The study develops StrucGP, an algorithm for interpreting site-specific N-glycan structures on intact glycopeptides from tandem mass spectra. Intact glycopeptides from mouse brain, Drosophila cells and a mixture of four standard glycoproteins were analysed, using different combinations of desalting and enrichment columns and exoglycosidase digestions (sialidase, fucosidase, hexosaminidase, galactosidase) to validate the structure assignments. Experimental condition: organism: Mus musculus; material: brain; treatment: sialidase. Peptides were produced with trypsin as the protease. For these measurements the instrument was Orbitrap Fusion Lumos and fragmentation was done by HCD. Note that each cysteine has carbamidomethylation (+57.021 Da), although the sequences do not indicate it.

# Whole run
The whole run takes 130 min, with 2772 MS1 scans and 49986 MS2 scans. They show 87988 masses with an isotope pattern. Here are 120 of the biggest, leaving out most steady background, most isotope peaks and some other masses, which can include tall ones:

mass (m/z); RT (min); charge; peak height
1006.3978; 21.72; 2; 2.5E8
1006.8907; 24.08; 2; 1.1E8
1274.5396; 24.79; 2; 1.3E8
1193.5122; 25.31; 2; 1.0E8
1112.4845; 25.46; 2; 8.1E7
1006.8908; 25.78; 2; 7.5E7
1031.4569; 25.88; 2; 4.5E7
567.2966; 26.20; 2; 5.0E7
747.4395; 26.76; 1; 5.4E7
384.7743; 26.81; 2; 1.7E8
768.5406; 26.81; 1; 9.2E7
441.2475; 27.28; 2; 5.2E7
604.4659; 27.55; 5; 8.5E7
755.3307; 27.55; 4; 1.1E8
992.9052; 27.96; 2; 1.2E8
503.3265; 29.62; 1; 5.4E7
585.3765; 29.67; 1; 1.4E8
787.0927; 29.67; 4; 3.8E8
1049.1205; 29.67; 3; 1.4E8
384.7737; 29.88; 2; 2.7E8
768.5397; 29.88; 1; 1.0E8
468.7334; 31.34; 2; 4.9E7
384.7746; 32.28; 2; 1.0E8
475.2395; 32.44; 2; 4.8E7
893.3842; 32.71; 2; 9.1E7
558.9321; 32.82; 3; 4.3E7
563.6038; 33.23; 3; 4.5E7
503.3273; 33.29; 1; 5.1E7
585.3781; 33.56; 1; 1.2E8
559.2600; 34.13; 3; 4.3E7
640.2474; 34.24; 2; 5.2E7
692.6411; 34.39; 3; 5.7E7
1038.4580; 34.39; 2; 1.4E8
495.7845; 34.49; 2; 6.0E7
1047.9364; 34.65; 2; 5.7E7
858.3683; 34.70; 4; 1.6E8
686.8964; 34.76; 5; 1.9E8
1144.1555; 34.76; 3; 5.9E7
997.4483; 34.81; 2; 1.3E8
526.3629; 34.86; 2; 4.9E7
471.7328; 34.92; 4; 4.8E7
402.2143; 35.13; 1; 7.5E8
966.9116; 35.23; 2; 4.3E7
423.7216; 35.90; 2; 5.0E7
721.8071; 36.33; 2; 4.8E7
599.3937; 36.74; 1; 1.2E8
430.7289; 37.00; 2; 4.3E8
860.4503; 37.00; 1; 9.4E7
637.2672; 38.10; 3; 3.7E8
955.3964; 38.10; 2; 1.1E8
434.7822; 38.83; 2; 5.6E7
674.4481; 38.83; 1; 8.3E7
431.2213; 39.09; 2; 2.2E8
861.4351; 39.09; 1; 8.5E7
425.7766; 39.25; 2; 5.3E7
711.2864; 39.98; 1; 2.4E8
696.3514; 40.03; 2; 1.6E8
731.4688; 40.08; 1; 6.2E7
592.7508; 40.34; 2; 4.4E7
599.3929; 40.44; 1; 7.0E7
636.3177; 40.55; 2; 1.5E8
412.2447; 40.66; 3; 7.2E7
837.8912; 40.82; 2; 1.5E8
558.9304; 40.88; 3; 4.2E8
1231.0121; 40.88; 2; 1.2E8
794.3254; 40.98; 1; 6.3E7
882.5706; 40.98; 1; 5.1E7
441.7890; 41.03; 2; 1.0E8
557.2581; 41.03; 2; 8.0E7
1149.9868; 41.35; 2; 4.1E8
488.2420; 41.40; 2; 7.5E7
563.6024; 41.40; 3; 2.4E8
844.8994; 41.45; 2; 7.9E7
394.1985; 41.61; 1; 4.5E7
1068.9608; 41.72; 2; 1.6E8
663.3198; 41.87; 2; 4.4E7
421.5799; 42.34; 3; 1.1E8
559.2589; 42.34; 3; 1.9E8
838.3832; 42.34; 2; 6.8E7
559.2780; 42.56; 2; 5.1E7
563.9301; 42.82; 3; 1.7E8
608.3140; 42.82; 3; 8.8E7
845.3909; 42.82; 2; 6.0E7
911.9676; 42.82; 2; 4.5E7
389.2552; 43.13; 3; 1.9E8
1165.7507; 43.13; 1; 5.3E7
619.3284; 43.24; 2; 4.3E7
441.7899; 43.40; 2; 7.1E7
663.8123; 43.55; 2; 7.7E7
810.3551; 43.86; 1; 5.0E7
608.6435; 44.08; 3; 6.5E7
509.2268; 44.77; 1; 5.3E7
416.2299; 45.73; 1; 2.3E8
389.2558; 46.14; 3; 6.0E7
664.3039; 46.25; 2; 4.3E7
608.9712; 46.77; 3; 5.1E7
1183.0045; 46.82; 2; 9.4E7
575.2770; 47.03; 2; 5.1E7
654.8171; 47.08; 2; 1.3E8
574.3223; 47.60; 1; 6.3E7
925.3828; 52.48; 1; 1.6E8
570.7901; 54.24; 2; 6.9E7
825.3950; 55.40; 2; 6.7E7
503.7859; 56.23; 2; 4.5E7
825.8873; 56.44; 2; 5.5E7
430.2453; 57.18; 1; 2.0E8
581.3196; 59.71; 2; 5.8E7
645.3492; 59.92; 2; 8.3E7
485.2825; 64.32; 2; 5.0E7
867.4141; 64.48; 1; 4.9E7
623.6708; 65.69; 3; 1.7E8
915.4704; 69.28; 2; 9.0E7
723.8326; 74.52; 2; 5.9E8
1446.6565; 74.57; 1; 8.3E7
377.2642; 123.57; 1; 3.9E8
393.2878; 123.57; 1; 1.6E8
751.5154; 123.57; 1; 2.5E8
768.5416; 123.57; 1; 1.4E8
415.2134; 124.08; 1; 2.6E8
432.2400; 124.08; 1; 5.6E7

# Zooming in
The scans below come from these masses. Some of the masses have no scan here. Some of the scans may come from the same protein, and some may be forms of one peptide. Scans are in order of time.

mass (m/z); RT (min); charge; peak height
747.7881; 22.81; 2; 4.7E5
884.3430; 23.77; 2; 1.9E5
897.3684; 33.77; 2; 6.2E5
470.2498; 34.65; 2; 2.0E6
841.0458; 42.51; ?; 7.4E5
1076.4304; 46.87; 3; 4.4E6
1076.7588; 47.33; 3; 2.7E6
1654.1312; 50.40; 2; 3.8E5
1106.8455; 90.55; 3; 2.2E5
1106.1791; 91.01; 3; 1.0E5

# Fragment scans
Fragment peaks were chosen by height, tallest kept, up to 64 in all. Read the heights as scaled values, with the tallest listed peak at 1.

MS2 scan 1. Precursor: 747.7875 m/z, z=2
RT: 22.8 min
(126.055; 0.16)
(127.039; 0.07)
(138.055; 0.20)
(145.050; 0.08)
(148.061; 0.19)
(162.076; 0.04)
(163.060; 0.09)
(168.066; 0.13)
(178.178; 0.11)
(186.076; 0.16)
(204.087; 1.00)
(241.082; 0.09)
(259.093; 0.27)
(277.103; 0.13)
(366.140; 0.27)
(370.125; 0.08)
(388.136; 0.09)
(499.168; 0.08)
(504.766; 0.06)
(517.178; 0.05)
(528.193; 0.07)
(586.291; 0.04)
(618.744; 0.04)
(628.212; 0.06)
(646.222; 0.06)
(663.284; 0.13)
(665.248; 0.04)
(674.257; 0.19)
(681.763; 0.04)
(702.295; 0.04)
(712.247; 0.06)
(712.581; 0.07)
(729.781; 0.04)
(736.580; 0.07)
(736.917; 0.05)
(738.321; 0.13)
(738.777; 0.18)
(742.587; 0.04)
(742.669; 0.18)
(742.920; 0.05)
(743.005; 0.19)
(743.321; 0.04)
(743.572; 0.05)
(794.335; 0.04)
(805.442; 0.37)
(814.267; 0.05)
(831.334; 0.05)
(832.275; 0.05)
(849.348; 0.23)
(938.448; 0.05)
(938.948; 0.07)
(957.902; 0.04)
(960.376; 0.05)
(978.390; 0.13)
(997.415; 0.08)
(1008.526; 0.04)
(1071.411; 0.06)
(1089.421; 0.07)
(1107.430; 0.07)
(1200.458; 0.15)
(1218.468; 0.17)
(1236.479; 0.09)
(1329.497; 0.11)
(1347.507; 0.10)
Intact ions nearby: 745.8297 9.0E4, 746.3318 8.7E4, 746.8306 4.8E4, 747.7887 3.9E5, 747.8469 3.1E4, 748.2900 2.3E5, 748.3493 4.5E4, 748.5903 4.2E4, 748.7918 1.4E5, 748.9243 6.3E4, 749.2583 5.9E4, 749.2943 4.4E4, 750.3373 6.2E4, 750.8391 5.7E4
Best hit: EEEEEGEKEEEE, 0.99
From: Neurofilament medium polypeptide (Nefm, P08553)
Assigned peaks:
y(1)	148.061
b(2)-H2O	241.082
b(2)	259.093
y(2)	277.103
b(3)-H2O	370.125
b(3)	388.136
b(4)-H2O	499.168
b(4)	517.178
y(10)^2	618.744
b(5)-H2O	628.212
b(5)	646.222
y(5)	663.284
b(11)-H2O^2	665.248
b(11)^2	674.257
prec-H2O^2	738.777
b(7)-H2O	814.267
y(7)-H2O	831.334
y(7)	849.348
b(8)	960.376
y(8)	978.390
b(9)-H2O	1071.411
b(9)	1089.421
y(9)	1107.430
b(10)-H2O	1200.458
b(10)	1218.468
y(10)	1236.479
b(11)-H2O	1329.497
b(11)	1347.507

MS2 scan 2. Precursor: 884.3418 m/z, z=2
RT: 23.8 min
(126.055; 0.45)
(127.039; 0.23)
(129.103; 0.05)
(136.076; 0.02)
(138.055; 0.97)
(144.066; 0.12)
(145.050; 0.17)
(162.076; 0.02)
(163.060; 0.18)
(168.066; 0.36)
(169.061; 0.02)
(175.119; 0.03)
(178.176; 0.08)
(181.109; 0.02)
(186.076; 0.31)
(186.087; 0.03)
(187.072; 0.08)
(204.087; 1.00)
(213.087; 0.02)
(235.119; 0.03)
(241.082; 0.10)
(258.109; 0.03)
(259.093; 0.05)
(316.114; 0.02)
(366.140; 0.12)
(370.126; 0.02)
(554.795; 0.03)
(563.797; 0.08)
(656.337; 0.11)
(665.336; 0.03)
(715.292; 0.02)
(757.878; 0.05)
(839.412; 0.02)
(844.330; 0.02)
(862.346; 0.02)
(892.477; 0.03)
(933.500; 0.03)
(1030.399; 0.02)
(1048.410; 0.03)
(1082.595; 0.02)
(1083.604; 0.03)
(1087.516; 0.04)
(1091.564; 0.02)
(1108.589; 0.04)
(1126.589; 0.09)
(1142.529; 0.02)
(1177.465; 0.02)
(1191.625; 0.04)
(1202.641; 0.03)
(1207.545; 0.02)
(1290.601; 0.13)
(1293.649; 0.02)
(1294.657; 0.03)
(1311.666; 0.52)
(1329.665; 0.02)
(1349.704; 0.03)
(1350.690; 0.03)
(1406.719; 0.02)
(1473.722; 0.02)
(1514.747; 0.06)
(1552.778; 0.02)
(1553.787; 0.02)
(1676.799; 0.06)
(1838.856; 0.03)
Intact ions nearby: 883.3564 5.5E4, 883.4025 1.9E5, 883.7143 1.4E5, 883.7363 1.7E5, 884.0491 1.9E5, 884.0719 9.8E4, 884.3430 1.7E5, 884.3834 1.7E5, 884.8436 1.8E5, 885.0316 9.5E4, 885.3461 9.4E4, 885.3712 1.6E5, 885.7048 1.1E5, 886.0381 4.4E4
Best hit: EGSSEKDEGEQEEEEG, 0.60
From: Neurofilament medium polypeptide (Nefm, P08553), if the peptide is right
Assigned peaks:
b(2)-H2O	169.061
b(2)	187.072
y(3)-H2O	316.114
b(7)-H2O	715.292
b(8)-H2O	844.330
b(8)	862.346
b(10)-H2O	1030.399
b(10)	1048.410

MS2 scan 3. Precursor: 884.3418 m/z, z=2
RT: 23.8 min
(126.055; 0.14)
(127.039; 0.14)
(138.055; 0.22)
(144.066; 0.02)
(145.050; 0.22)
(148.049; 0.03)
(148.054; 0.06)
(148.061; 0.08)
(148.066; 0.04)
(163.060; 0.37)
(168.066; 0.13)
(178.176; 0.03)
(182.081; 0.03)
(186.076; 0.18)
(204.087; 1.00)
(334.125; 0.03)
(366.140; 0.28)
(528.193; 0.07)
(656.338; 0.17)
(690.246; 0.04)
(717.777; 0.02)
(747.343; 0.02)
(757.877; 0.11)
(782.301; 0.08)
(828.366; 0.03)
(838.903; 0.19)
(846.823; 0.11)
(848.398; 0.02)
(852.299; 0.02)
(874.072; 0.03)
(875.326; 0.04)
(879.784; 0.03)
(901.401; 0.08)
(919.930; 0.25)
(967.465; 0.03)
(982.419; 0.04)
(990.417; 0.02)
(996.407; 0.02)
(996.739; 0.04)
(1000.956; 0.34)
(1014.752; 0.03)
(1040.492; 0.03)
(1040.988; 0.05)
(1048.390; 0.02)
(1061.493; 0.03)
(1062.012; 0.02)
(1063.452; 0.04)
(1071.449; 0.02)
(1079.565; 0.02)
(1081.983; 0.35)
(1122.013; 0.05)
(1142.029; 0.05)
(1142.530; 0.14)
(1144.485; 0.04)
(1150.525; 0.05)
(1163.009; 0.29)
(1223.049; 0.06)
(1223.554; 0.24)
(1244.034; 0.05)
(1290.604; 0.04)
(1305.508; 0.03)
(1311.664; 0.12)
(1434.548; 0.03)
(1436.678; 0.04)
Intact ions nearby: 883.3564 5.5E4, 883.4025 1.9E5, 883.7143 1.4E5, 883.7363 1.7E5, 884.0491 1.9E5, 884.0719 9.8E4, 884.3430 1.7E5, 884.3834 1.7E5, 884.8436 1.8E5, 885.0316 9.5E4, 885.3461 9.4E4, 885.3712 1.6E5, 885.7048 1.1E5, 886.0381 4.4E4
Best hit: EGSSEKDEGEQEEEEG, 0.75
From: Neurofilament medium polypeptide (Nefm, P08553), if the peptide is right
Assigned peaks:
y(3)	334.125
b(13)^2	717.777
b(14)^2	782.301
b(15)^2	846.823
prec-H2O^2	875.326
b(12)	1305.508
b(13)	1434.548

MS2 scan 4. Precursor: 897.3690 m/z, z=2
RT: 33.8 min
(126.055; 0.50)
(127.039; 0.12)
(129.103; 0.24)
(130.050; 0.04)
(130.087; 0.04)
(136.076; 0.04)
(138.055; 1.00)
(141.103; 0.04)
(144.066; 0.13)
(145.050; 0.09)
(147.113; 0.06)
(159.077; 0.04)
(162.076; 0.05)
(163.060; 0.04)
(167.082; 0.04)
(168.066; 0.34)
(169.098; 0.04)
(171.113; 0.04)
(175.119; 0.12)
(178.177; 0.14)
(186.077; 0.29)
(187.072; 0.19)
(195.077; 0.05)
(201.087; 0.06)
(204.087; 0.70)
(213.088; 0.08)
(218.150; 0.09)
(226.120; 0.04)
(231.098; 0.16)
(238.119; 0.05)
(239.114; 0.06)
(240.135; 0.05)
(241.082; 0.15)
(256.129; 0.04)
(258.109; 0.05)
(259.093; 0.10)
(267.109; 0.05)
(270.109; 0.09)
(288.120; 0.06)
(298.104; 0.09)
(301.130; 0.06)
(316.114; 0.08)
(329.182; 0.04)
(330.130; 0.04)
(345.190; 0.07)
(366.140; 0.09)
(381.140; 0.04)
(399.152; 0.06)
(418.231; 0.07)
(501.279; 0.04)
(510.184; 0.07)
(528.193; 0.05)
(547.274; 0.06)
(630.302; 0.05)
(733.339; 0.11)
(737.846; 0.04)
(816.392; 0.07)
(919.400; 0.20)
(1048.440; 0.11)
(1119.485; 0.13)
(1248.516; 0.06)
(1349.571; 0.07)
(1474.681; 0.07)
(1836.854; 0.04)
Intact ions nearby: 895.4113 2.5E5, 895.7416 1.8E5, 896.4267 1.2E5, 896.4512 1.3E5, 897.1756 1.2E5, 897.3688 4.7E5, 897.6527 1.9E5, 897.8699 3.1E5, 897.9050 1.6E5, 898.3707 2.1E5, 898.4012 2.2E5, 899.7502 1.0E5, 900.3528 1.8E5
Best hit: EEGETEAEGEGEEAEAK, 0.99
From: Neurofilament medium polypeptide (Nefm, P08553)
Assigned peaks:
y(1)-H2O	129.103
y(1)-NH3	130.087
y(1)	147.113
y(2)	218.150
a(2)	231.098
b(2)-H2O	241.082
internal AEG	258.109
b(2)	259.093
a(3)	288.120
b(3)-H2O	298.104
b(3)	316.114
y(3)-H2O	329.182
internal EAE	330.130
y(4)	418.231
b(5)-H2O	528.193
y(5)	547.274
y(7)	733.339
y(9)	919.400
y(10)	1048.440
y(11)	1119.485
y(12)	1248.516
y(13)	1349.571

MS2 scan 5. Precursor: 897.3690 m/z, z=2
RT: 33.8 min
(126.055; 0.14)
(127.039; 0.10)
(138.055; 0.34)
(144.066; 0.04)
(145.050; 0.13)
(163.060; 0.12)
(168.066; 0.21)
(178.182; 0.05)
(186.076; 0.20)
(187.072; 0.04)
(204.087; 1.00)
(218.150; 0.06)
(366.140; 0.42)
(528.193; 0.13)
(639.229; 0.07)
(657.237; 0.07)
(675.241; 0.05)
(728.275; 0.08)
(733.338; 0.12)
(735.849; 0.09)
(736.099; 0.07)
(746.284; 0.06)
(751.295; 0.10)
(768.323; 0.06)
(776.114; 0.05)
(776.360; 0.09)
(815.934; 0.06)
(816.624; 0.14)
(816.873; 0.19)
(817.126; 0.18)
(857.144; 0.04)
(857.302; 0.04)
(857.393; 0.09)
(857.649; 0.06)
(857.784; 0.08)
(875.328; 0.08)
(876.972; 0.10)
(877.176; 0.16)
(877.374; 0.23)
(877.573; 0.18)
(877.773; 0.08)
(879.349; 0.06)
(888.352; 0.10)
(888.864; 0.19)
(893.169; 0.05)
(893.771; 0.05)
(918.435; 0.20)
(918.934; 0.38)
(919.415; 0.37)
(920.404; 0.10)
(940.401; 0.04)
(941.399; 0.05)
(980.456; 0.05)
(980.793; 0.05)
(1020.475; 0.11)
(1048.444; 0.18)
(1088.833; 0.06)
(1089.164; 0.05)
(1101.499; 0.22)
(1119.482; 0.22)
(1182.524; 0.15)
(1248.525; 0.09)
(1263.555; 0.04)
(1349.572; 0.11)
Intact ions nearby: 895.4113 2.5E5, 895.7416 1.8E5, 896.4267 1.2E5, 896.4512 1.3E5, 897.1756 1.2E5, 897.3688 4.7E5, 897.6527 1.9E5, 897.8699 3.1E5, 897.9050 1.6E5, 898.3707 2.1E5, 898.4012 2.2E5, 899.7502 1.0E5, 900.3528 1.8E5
Same precursor as scan 4 and at about the same time. The peaks in common include that scan's y(2), y(7), y(10), y(11), y(12) and y(13).
Best hit: EEGETEAEGEGEEAEAK, 0.99
From: Neurofilament medium polypeptide (Nefm, P08553)
Assigned peaks:
y(2)	218.150
b(5)-H2O	528.193
b(6)-H2O	657.237
b(6)	675.241
b(7)-H2O	728.275
y(7)	733.338
b(7)	746.284
y(15)^2	768.323
b(8)	875.328
prec-H2O^2	888.352
y(10)	1048.444
y(11)	1119.482
y(12)	1248.525
y(13)	1349.572

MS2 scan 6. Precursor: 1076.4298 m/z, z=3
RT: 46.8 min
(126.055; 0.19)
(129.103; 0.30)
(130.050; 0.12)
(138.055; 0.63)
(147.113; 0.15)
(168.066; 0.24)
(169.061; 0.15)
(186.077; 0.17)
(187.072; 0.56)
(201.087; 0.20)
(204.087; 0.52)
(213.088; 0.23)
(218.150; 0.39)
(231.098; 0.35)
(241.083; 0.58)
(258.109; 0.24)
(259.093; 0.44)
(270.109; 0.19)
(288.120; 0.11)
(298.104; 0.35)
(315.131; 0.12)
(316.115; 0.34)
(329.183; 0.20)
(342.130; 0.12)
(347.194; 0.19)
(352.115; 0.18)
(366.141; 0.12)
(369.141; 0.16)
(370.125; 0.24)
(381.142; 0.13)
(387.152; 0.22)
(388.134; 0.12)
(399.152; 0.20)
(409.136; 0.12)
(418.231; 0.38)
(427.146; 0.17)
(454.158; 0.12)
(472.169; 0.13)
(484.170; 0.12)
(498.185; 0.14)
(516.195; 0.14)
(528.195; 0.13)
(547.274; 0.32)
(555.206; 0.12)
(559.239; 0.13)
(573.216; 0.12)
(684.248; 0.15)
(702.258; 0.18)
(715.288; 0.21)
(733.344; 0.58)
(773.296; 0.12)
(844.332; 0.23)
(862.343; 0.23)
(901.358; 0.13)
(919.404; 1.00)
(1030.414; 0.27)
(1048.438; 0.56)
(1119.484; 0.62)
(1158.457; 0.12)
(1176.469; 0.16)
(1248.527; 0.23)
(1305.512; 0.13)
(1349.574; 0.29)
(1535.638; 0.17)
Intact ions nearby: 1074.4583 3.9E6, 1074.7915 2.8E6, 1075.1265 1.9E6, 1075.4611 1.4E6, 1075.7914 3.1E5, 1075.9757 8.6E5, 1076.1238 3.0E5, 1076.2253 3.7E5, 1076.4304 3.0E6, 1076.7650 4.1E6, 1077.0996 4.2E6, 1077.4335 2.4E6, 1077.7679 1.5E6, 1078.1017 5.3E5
Compared with scan 4, the neutral mass is about 1433.54 Da heavier. Recurring here: that scan's y(4), y(5), y(7), y(9), y(10), y(11), y(12) and y(13).
Best hit: EGSSEKDEGEQEEEEGETEAEGEGEEAEAK, 0.99
From: Neurofilament medium polypeptide (Nefm, P08553)
Assigned peaks:
y(1)-H2O	129.103
y(1)	147.113
b(2)-H2O	169.061
b(2)	187.072
internal EA	201.087
internal ET-H2O	213.088
y(2)	218.150
internal ET	231.098
internal EE-H2O	241.083
internal EQ	258.109
internal EE	259.093
internal GET-H2O	270.109
internal GET	288.120
internal EGE-H2O	298.104
internal GEQ	315.131
internal EGE	316.115
y(3)-H2O	329.183
y(3)	347.194
internal EQE-H2O	369.141
internal EEE-H2O	370.125
internal EQE	387.152
internal EEE	388.134
y(4)	418.231
b(5)-H2O	472.169
b(10)-NH3^2	516.195
y(5)	547.274
b(7)-H2O	715.288
y(7)	733.344
b(14)-H2O^2	773.296
b(8)-H2O	844.332
b(8)	862.343
b(9)-H2O	901.358
y(9)	919.404
y(10)	1048.438
y(11)	1119.484
b(11)-H2O	1158.457
b(11)	1176.469
y(12)	1248.527
b(12)	1305.512
y(13)	1349.574
y(15)	1535.638

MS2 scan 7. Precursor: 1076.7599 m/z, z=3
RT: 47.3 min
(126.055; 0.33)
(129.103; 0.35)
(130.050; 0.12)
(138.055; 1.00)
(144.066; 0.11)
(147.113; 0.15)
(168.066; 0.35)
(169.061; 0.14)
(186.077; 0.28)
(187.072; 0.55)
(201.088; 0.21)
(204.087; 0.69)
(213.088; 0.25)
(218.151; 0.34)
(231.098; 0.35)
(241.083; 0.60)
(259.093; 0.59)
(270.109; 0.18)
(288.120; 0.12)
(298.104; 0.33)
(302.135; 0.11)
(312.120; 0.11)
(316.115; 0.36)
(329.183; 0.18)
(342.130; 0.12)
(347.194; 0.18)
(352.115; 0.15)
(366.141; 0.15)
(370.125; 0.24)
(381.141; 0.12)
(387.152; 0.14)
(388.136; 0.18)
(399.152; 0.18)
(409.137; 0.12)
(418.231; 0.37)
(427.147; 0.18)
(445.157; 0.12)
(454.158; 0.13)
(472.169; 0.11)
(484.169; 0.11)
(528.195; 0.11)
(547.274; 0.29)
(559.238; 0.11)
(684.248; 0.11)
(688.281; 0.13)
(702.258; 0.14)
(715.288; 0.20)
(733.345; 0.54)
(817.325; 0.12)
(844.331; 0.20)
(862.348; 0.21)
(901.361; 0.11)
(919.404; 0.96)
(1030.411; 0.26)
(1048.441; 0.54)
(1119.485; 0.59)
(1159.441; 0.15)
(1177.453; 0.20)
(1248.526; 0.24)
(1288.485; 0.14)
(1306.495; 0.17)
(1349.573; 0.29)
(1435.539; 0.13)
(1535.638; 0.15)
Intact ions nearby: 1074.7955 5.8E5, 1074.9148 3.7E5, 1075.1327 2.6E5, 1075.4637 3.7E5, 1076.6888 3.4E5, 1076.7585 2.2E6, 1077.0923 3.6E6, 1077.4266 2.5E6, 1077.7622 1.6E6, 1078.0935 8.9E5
Compared with scan 6, the neutral mass is about 0.99 Da heavier. The peaks in common include that scan's y(5), y(7), y(9), y(10), y(11), y(12), y(13) and y(15). Moved by the same mass: scan 6's b(11) to 1177.453, b(12) to 1306.495.
Best hit: EGSSEKDEGEQ[Deamidated]EEEEGETEAEGEGEEAEAK, 0.98
From: Neurofilament medium polypeptide (Nefm, P08553)
Assigned peaks:
y(1)-H2O	129.103
y(1)	147.113
b(2)-H2O	169.061
b(2)	187.072
internal EA	201.088
internal ET-H2O	213.088
y(2)	218.151
internal ET	231.098
internal EQ[Deamidated]-H2O	241.083
internal EQ[Deamidated]	259.093
internal GET-H2O	270.109
internal GET	288.120
internal EGE-H2O	298.104
internal TEA	302.135
internal EGE	316.115
y(3)-H2O	329.183
y(3)	347.194
internal EQ[Deamidated]E-H2O	370.125
internal EAEG	387.152
internal EQ[Deamidated]E	388.136
y(4)	418.231
internal EGEQ[Deamidated]	445.157
b(5)-H2O	472.169
y(5)	547.274
b(7)-H2O	715.288
y(7)	733.345
b(8)-H2O	844.331
b(8)	862.348
b(9)-H2O	901.361
y(9)	919.404
y(10)	1048.441
y(11)	1119.485
b(11)-H2O	1159.441
b(11)	1177.453
y(12)	1248.526
b(12)-H2O	1288.485
b(12)	1306.495
y(13)	1349.573
b(13)	1435.539
y(15)	1535.638

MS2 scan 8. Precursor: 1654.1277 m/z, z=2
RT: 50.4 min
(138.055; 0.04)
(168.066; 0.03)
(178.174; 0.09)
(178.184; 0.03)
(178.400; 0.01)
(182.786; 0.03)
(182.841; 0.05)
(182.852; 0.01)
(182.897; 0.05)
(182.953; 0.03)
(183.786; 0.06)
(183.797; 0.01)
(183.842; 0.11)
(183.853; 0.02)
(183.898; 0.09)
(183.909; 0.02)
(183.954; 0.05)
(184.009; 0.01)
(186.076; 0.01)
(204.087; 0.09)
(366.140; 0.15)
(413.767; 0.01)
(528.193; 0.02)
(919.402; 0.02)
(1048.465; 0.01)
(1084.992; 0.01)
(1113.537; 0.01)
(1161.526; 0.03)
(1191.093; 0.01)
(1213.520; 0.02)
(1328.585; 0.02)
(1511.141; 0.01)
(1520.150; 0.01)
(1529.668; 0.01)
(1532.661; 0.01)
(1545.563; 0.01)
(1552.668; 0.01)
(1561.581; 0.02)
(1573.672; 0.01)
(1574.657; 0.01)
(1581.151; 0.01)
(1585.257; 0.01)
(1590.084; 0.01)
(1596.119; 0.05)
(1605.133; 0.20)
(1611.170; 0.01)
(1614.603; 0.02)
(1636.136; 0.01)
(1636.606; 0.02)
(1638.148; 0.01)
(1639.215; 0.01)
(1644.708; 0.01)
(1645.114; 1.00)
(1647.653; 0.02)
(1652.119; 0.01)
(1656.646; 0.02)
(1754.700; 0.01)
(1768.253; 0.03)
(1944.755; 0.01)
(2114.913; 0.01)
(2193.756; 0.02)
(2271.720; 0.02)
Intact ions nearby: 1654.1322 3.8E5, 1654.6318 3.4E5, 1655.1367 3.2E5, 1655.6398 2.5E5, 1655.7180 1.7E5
Best hit: EGSS[Phospho]EKDEGEQEEEEGETEAEGEGEEAEAK, 0.20; or EGS[Phospho]SEKDEGEQEEEEGETEAEGEGEEAEAK, 0.15; or EGSSEKDEGEQEEEEGET[Phospho]EAEGEGEEAEAK, 0.15
From: Neurofilament medium polypeptide (Nefm, P08553), if the peptide is right
Assigned peaks (top candidate):
y(9)	919.402
b(28)^2	1545.563
prec-H3PO4^2	1605.133
prec-H2O^2	1645.114
y(16)-NH3	1647.653

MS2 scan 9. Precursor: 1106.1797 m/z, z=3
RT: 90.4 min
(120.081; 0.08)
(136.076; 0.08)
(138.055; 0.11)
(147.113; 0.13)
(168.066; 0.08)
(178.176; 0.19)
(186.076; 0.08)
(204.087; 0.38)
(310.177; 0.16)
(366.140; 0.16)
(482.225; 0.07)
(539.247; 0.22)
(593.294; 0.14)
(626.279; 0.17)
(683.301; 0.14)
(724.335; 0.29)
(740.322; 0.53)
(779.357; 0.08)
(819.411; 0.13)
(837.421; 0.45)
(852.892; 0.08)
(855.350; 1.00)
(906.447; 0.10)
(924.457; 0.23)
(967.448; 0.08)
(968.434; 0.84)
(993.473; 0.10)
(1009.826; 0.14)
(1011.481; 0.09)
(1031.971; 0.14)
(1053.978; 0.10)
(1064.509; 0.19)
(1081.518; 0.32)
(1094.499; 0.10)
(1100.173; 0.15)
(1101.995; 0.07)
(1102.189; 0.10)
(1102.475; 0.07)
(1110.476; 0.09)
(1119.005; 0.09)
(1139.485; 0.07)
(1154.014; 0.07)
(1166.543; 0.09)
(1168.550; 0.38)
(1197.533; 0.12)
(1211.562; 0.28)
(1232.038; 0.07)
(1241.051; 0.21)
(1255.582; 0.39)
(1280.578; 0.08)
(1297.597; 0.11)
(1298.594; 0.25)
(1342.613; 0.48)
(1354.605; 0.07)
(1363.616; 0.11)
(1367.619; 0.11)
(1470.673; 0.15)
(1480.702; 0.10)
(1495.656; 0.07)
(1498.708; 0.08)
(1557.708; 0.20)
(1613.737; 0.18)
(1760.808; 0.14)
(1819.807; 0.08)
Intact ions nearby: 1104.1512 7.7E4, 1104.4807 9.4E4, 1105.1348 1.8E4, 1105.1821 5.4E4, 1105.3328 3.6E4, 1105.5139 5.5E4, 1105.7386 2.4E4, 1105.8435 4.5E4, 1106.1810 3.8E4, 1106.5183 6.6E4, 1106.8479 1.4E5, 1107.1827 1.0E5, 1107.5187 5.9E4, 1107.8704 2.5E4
Best hit: LAYSSAMLSSAESSLDFSQSSSLLNGGSGGDYK, 0.99
From: Neurofilament medium polypeptide (Nefm, P08553)
Assigned peaks:
immonium F	120.081
immonium Y	136.076
y(1)	147.113
y(2)	310.177
y(4)	482.225
y(5)	539.247
b(6)	593.294
y(6)	626.279
y(7)	683.301
b(7)	724.335
y(8)	740.322
b(8)-H2O	819.411
b(8)	837.421
b(9)-H2O	906.447
b(9)	924.457
y(10)	967.448
b(10)-H2O	993.473
b(10)	1011.481
b(11)-H2O	1064.509
prec-H2O^3	1100.173
b(12)	1211.562
y(25)-NH3^2	1232.038
b(13)-H2O	1280.578
b(13)	1298.594
b(14)-H2O	1367.619
b(15)-H2O	1480.702
b(15)	1498.708
y(31)-H2O^2	1557.708
b(16)	1613.737
b(17)	1760.808

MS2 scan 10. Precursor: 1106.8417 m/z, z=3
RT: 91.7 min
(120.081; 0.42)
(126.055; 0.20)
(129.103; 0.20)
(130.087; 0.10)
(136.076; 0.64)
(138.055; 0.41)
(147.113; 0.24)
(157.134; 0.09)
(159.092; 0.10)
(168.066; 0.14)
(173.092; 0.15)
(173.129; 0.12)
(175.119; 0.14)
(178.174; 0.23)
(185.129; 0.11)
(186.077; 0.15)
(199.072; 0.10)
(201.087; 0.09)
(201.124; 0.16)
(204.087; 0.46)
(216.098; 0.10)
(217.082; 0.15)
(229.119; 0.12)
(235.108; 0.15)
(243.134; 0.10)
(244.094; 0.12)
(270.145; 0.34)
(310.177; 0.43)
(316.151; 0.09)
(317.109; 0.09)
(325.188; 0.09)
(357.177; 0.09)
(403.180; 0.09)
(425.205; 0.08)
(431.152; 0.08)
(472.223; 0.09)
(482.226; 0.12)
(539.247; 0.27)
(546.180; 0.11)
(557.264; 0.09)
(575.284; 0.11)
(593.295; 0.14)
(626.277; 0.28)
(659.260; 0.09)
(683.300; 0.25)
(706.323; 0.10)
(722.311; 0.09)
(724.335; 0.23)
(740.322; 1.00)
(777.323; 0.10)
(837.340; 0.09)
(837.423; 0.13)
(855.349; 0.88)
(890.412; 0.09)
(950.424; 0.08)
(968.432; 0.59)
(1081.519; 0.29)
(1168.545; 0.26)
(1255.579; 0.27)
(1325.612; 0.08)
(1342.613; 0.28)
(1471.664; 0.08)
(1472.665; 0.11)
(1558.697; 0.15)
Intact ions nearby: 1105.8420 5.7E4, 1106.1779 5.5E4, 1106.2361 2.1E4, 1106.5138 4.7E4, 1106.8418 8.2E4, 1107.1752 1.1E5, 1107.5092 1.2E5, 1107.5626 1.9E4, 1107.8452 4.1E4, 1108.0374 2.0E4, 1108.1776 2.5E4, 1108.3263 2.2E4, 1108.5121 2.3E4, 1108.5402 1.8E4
Relative to scan 9, this peptide measures about 1.99 Da heavier. Shared peaks include scan 9's b(8), y(1), y(2), y(4), y(5), y(6), y(7) and y(8).
Best hit: LAYSSAMLSSAESSLDFSQ[Deamidated]SSSLLN[Deamidated]GGSGGDYK, 0.90; or LAYSSAMLSSAESSLDFSQSSSLLN[Deamidated]GGSGGDYK via the M+1 peak, 0.05
From: Neurofilament medium polypeptide (Nefm, P08553)
Assigned peaks (top candidate):
immonium F	120.081
y(1)-H2O	129.103
y(1)-NH3	130.087
immonium Y	136.076
y(1)	147.113
a(2)	157.134
internal AE-CO	173.092
internal LS-CO	173.129
b(2)	185.129
internal ES-H2O	199.072
internal AE	201.087
internal LS	201.124
internal ES	217.082
internal LD	229.119
internal AY	235.108
y(2)	310.177
internal SLD	316.151
internal N[Deamidated]GGS	317.109
internal SSLD	403.180
y(3)	425.205
y(4)	482.226
y(5)	539.247
b(6)-H2O	575.284
b(6)	593.295
y(6)	626.277
y(7)	683.300
b(7)-H2O	706.323
y(8)-H2O	722.311
b(7)	724.335
y(8)	740.322
y(9)-H2O	837.340
b(8)	837.423
y(9)	855.349
y(10)-H2O	950.424
y(10)	968.432
y(11)	1081.519
y(12)	1168.545
y(13)	1255.579
y(14)	1342.613
y(15)	1471.664
y(15) isotope	1472.665
y(16)	1558.697

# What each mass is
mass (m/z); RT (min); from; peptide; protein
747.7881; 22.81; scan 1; EEEEEGEKEEEE; Nefm
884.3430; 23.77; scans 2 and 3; EGSSEKDEGEQEEEEG (uncertain); Nefm, if the peptide is right
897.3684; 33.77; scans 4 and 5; EEGETEAEGEGEEAEAK; Nefm
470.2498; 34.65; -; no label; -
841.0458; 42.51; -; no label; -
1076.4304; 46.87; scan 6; EGSSEKDEGEQEEEEGETEAEGEGEEAEAK; Nefm
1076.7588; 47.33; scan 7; EGSSEKDEGEQ[Deamidated]EEEEGETEAEGEGEEAEAK; Nefm
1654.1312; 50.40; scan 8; EGSS[Phospho]EKDEGEQEEEEGETEAEGEGEEAEAK (only a guess); Nefm, if the peptide is right
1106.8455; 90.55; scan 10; LAYSSAMLSSAESSLDFSQ[Deamidated]SSSLLN[Deamidated]GGSGGDYK; Nefm
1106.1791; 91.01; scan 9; LAYSSAMLSSAESSLDFSQSSSLLNGGSGGDYK; Nefm

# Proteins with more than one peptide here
- Scans 1, 4, 5, 6, 7, 9 and 10: 4 peptides of Neurofilament medium polypeptide (Nefm, P08553). These scans cover residues 61-93, 511-522 and 548-577 of its 848 residues. Scans 2, 3 and 8 may belong here too.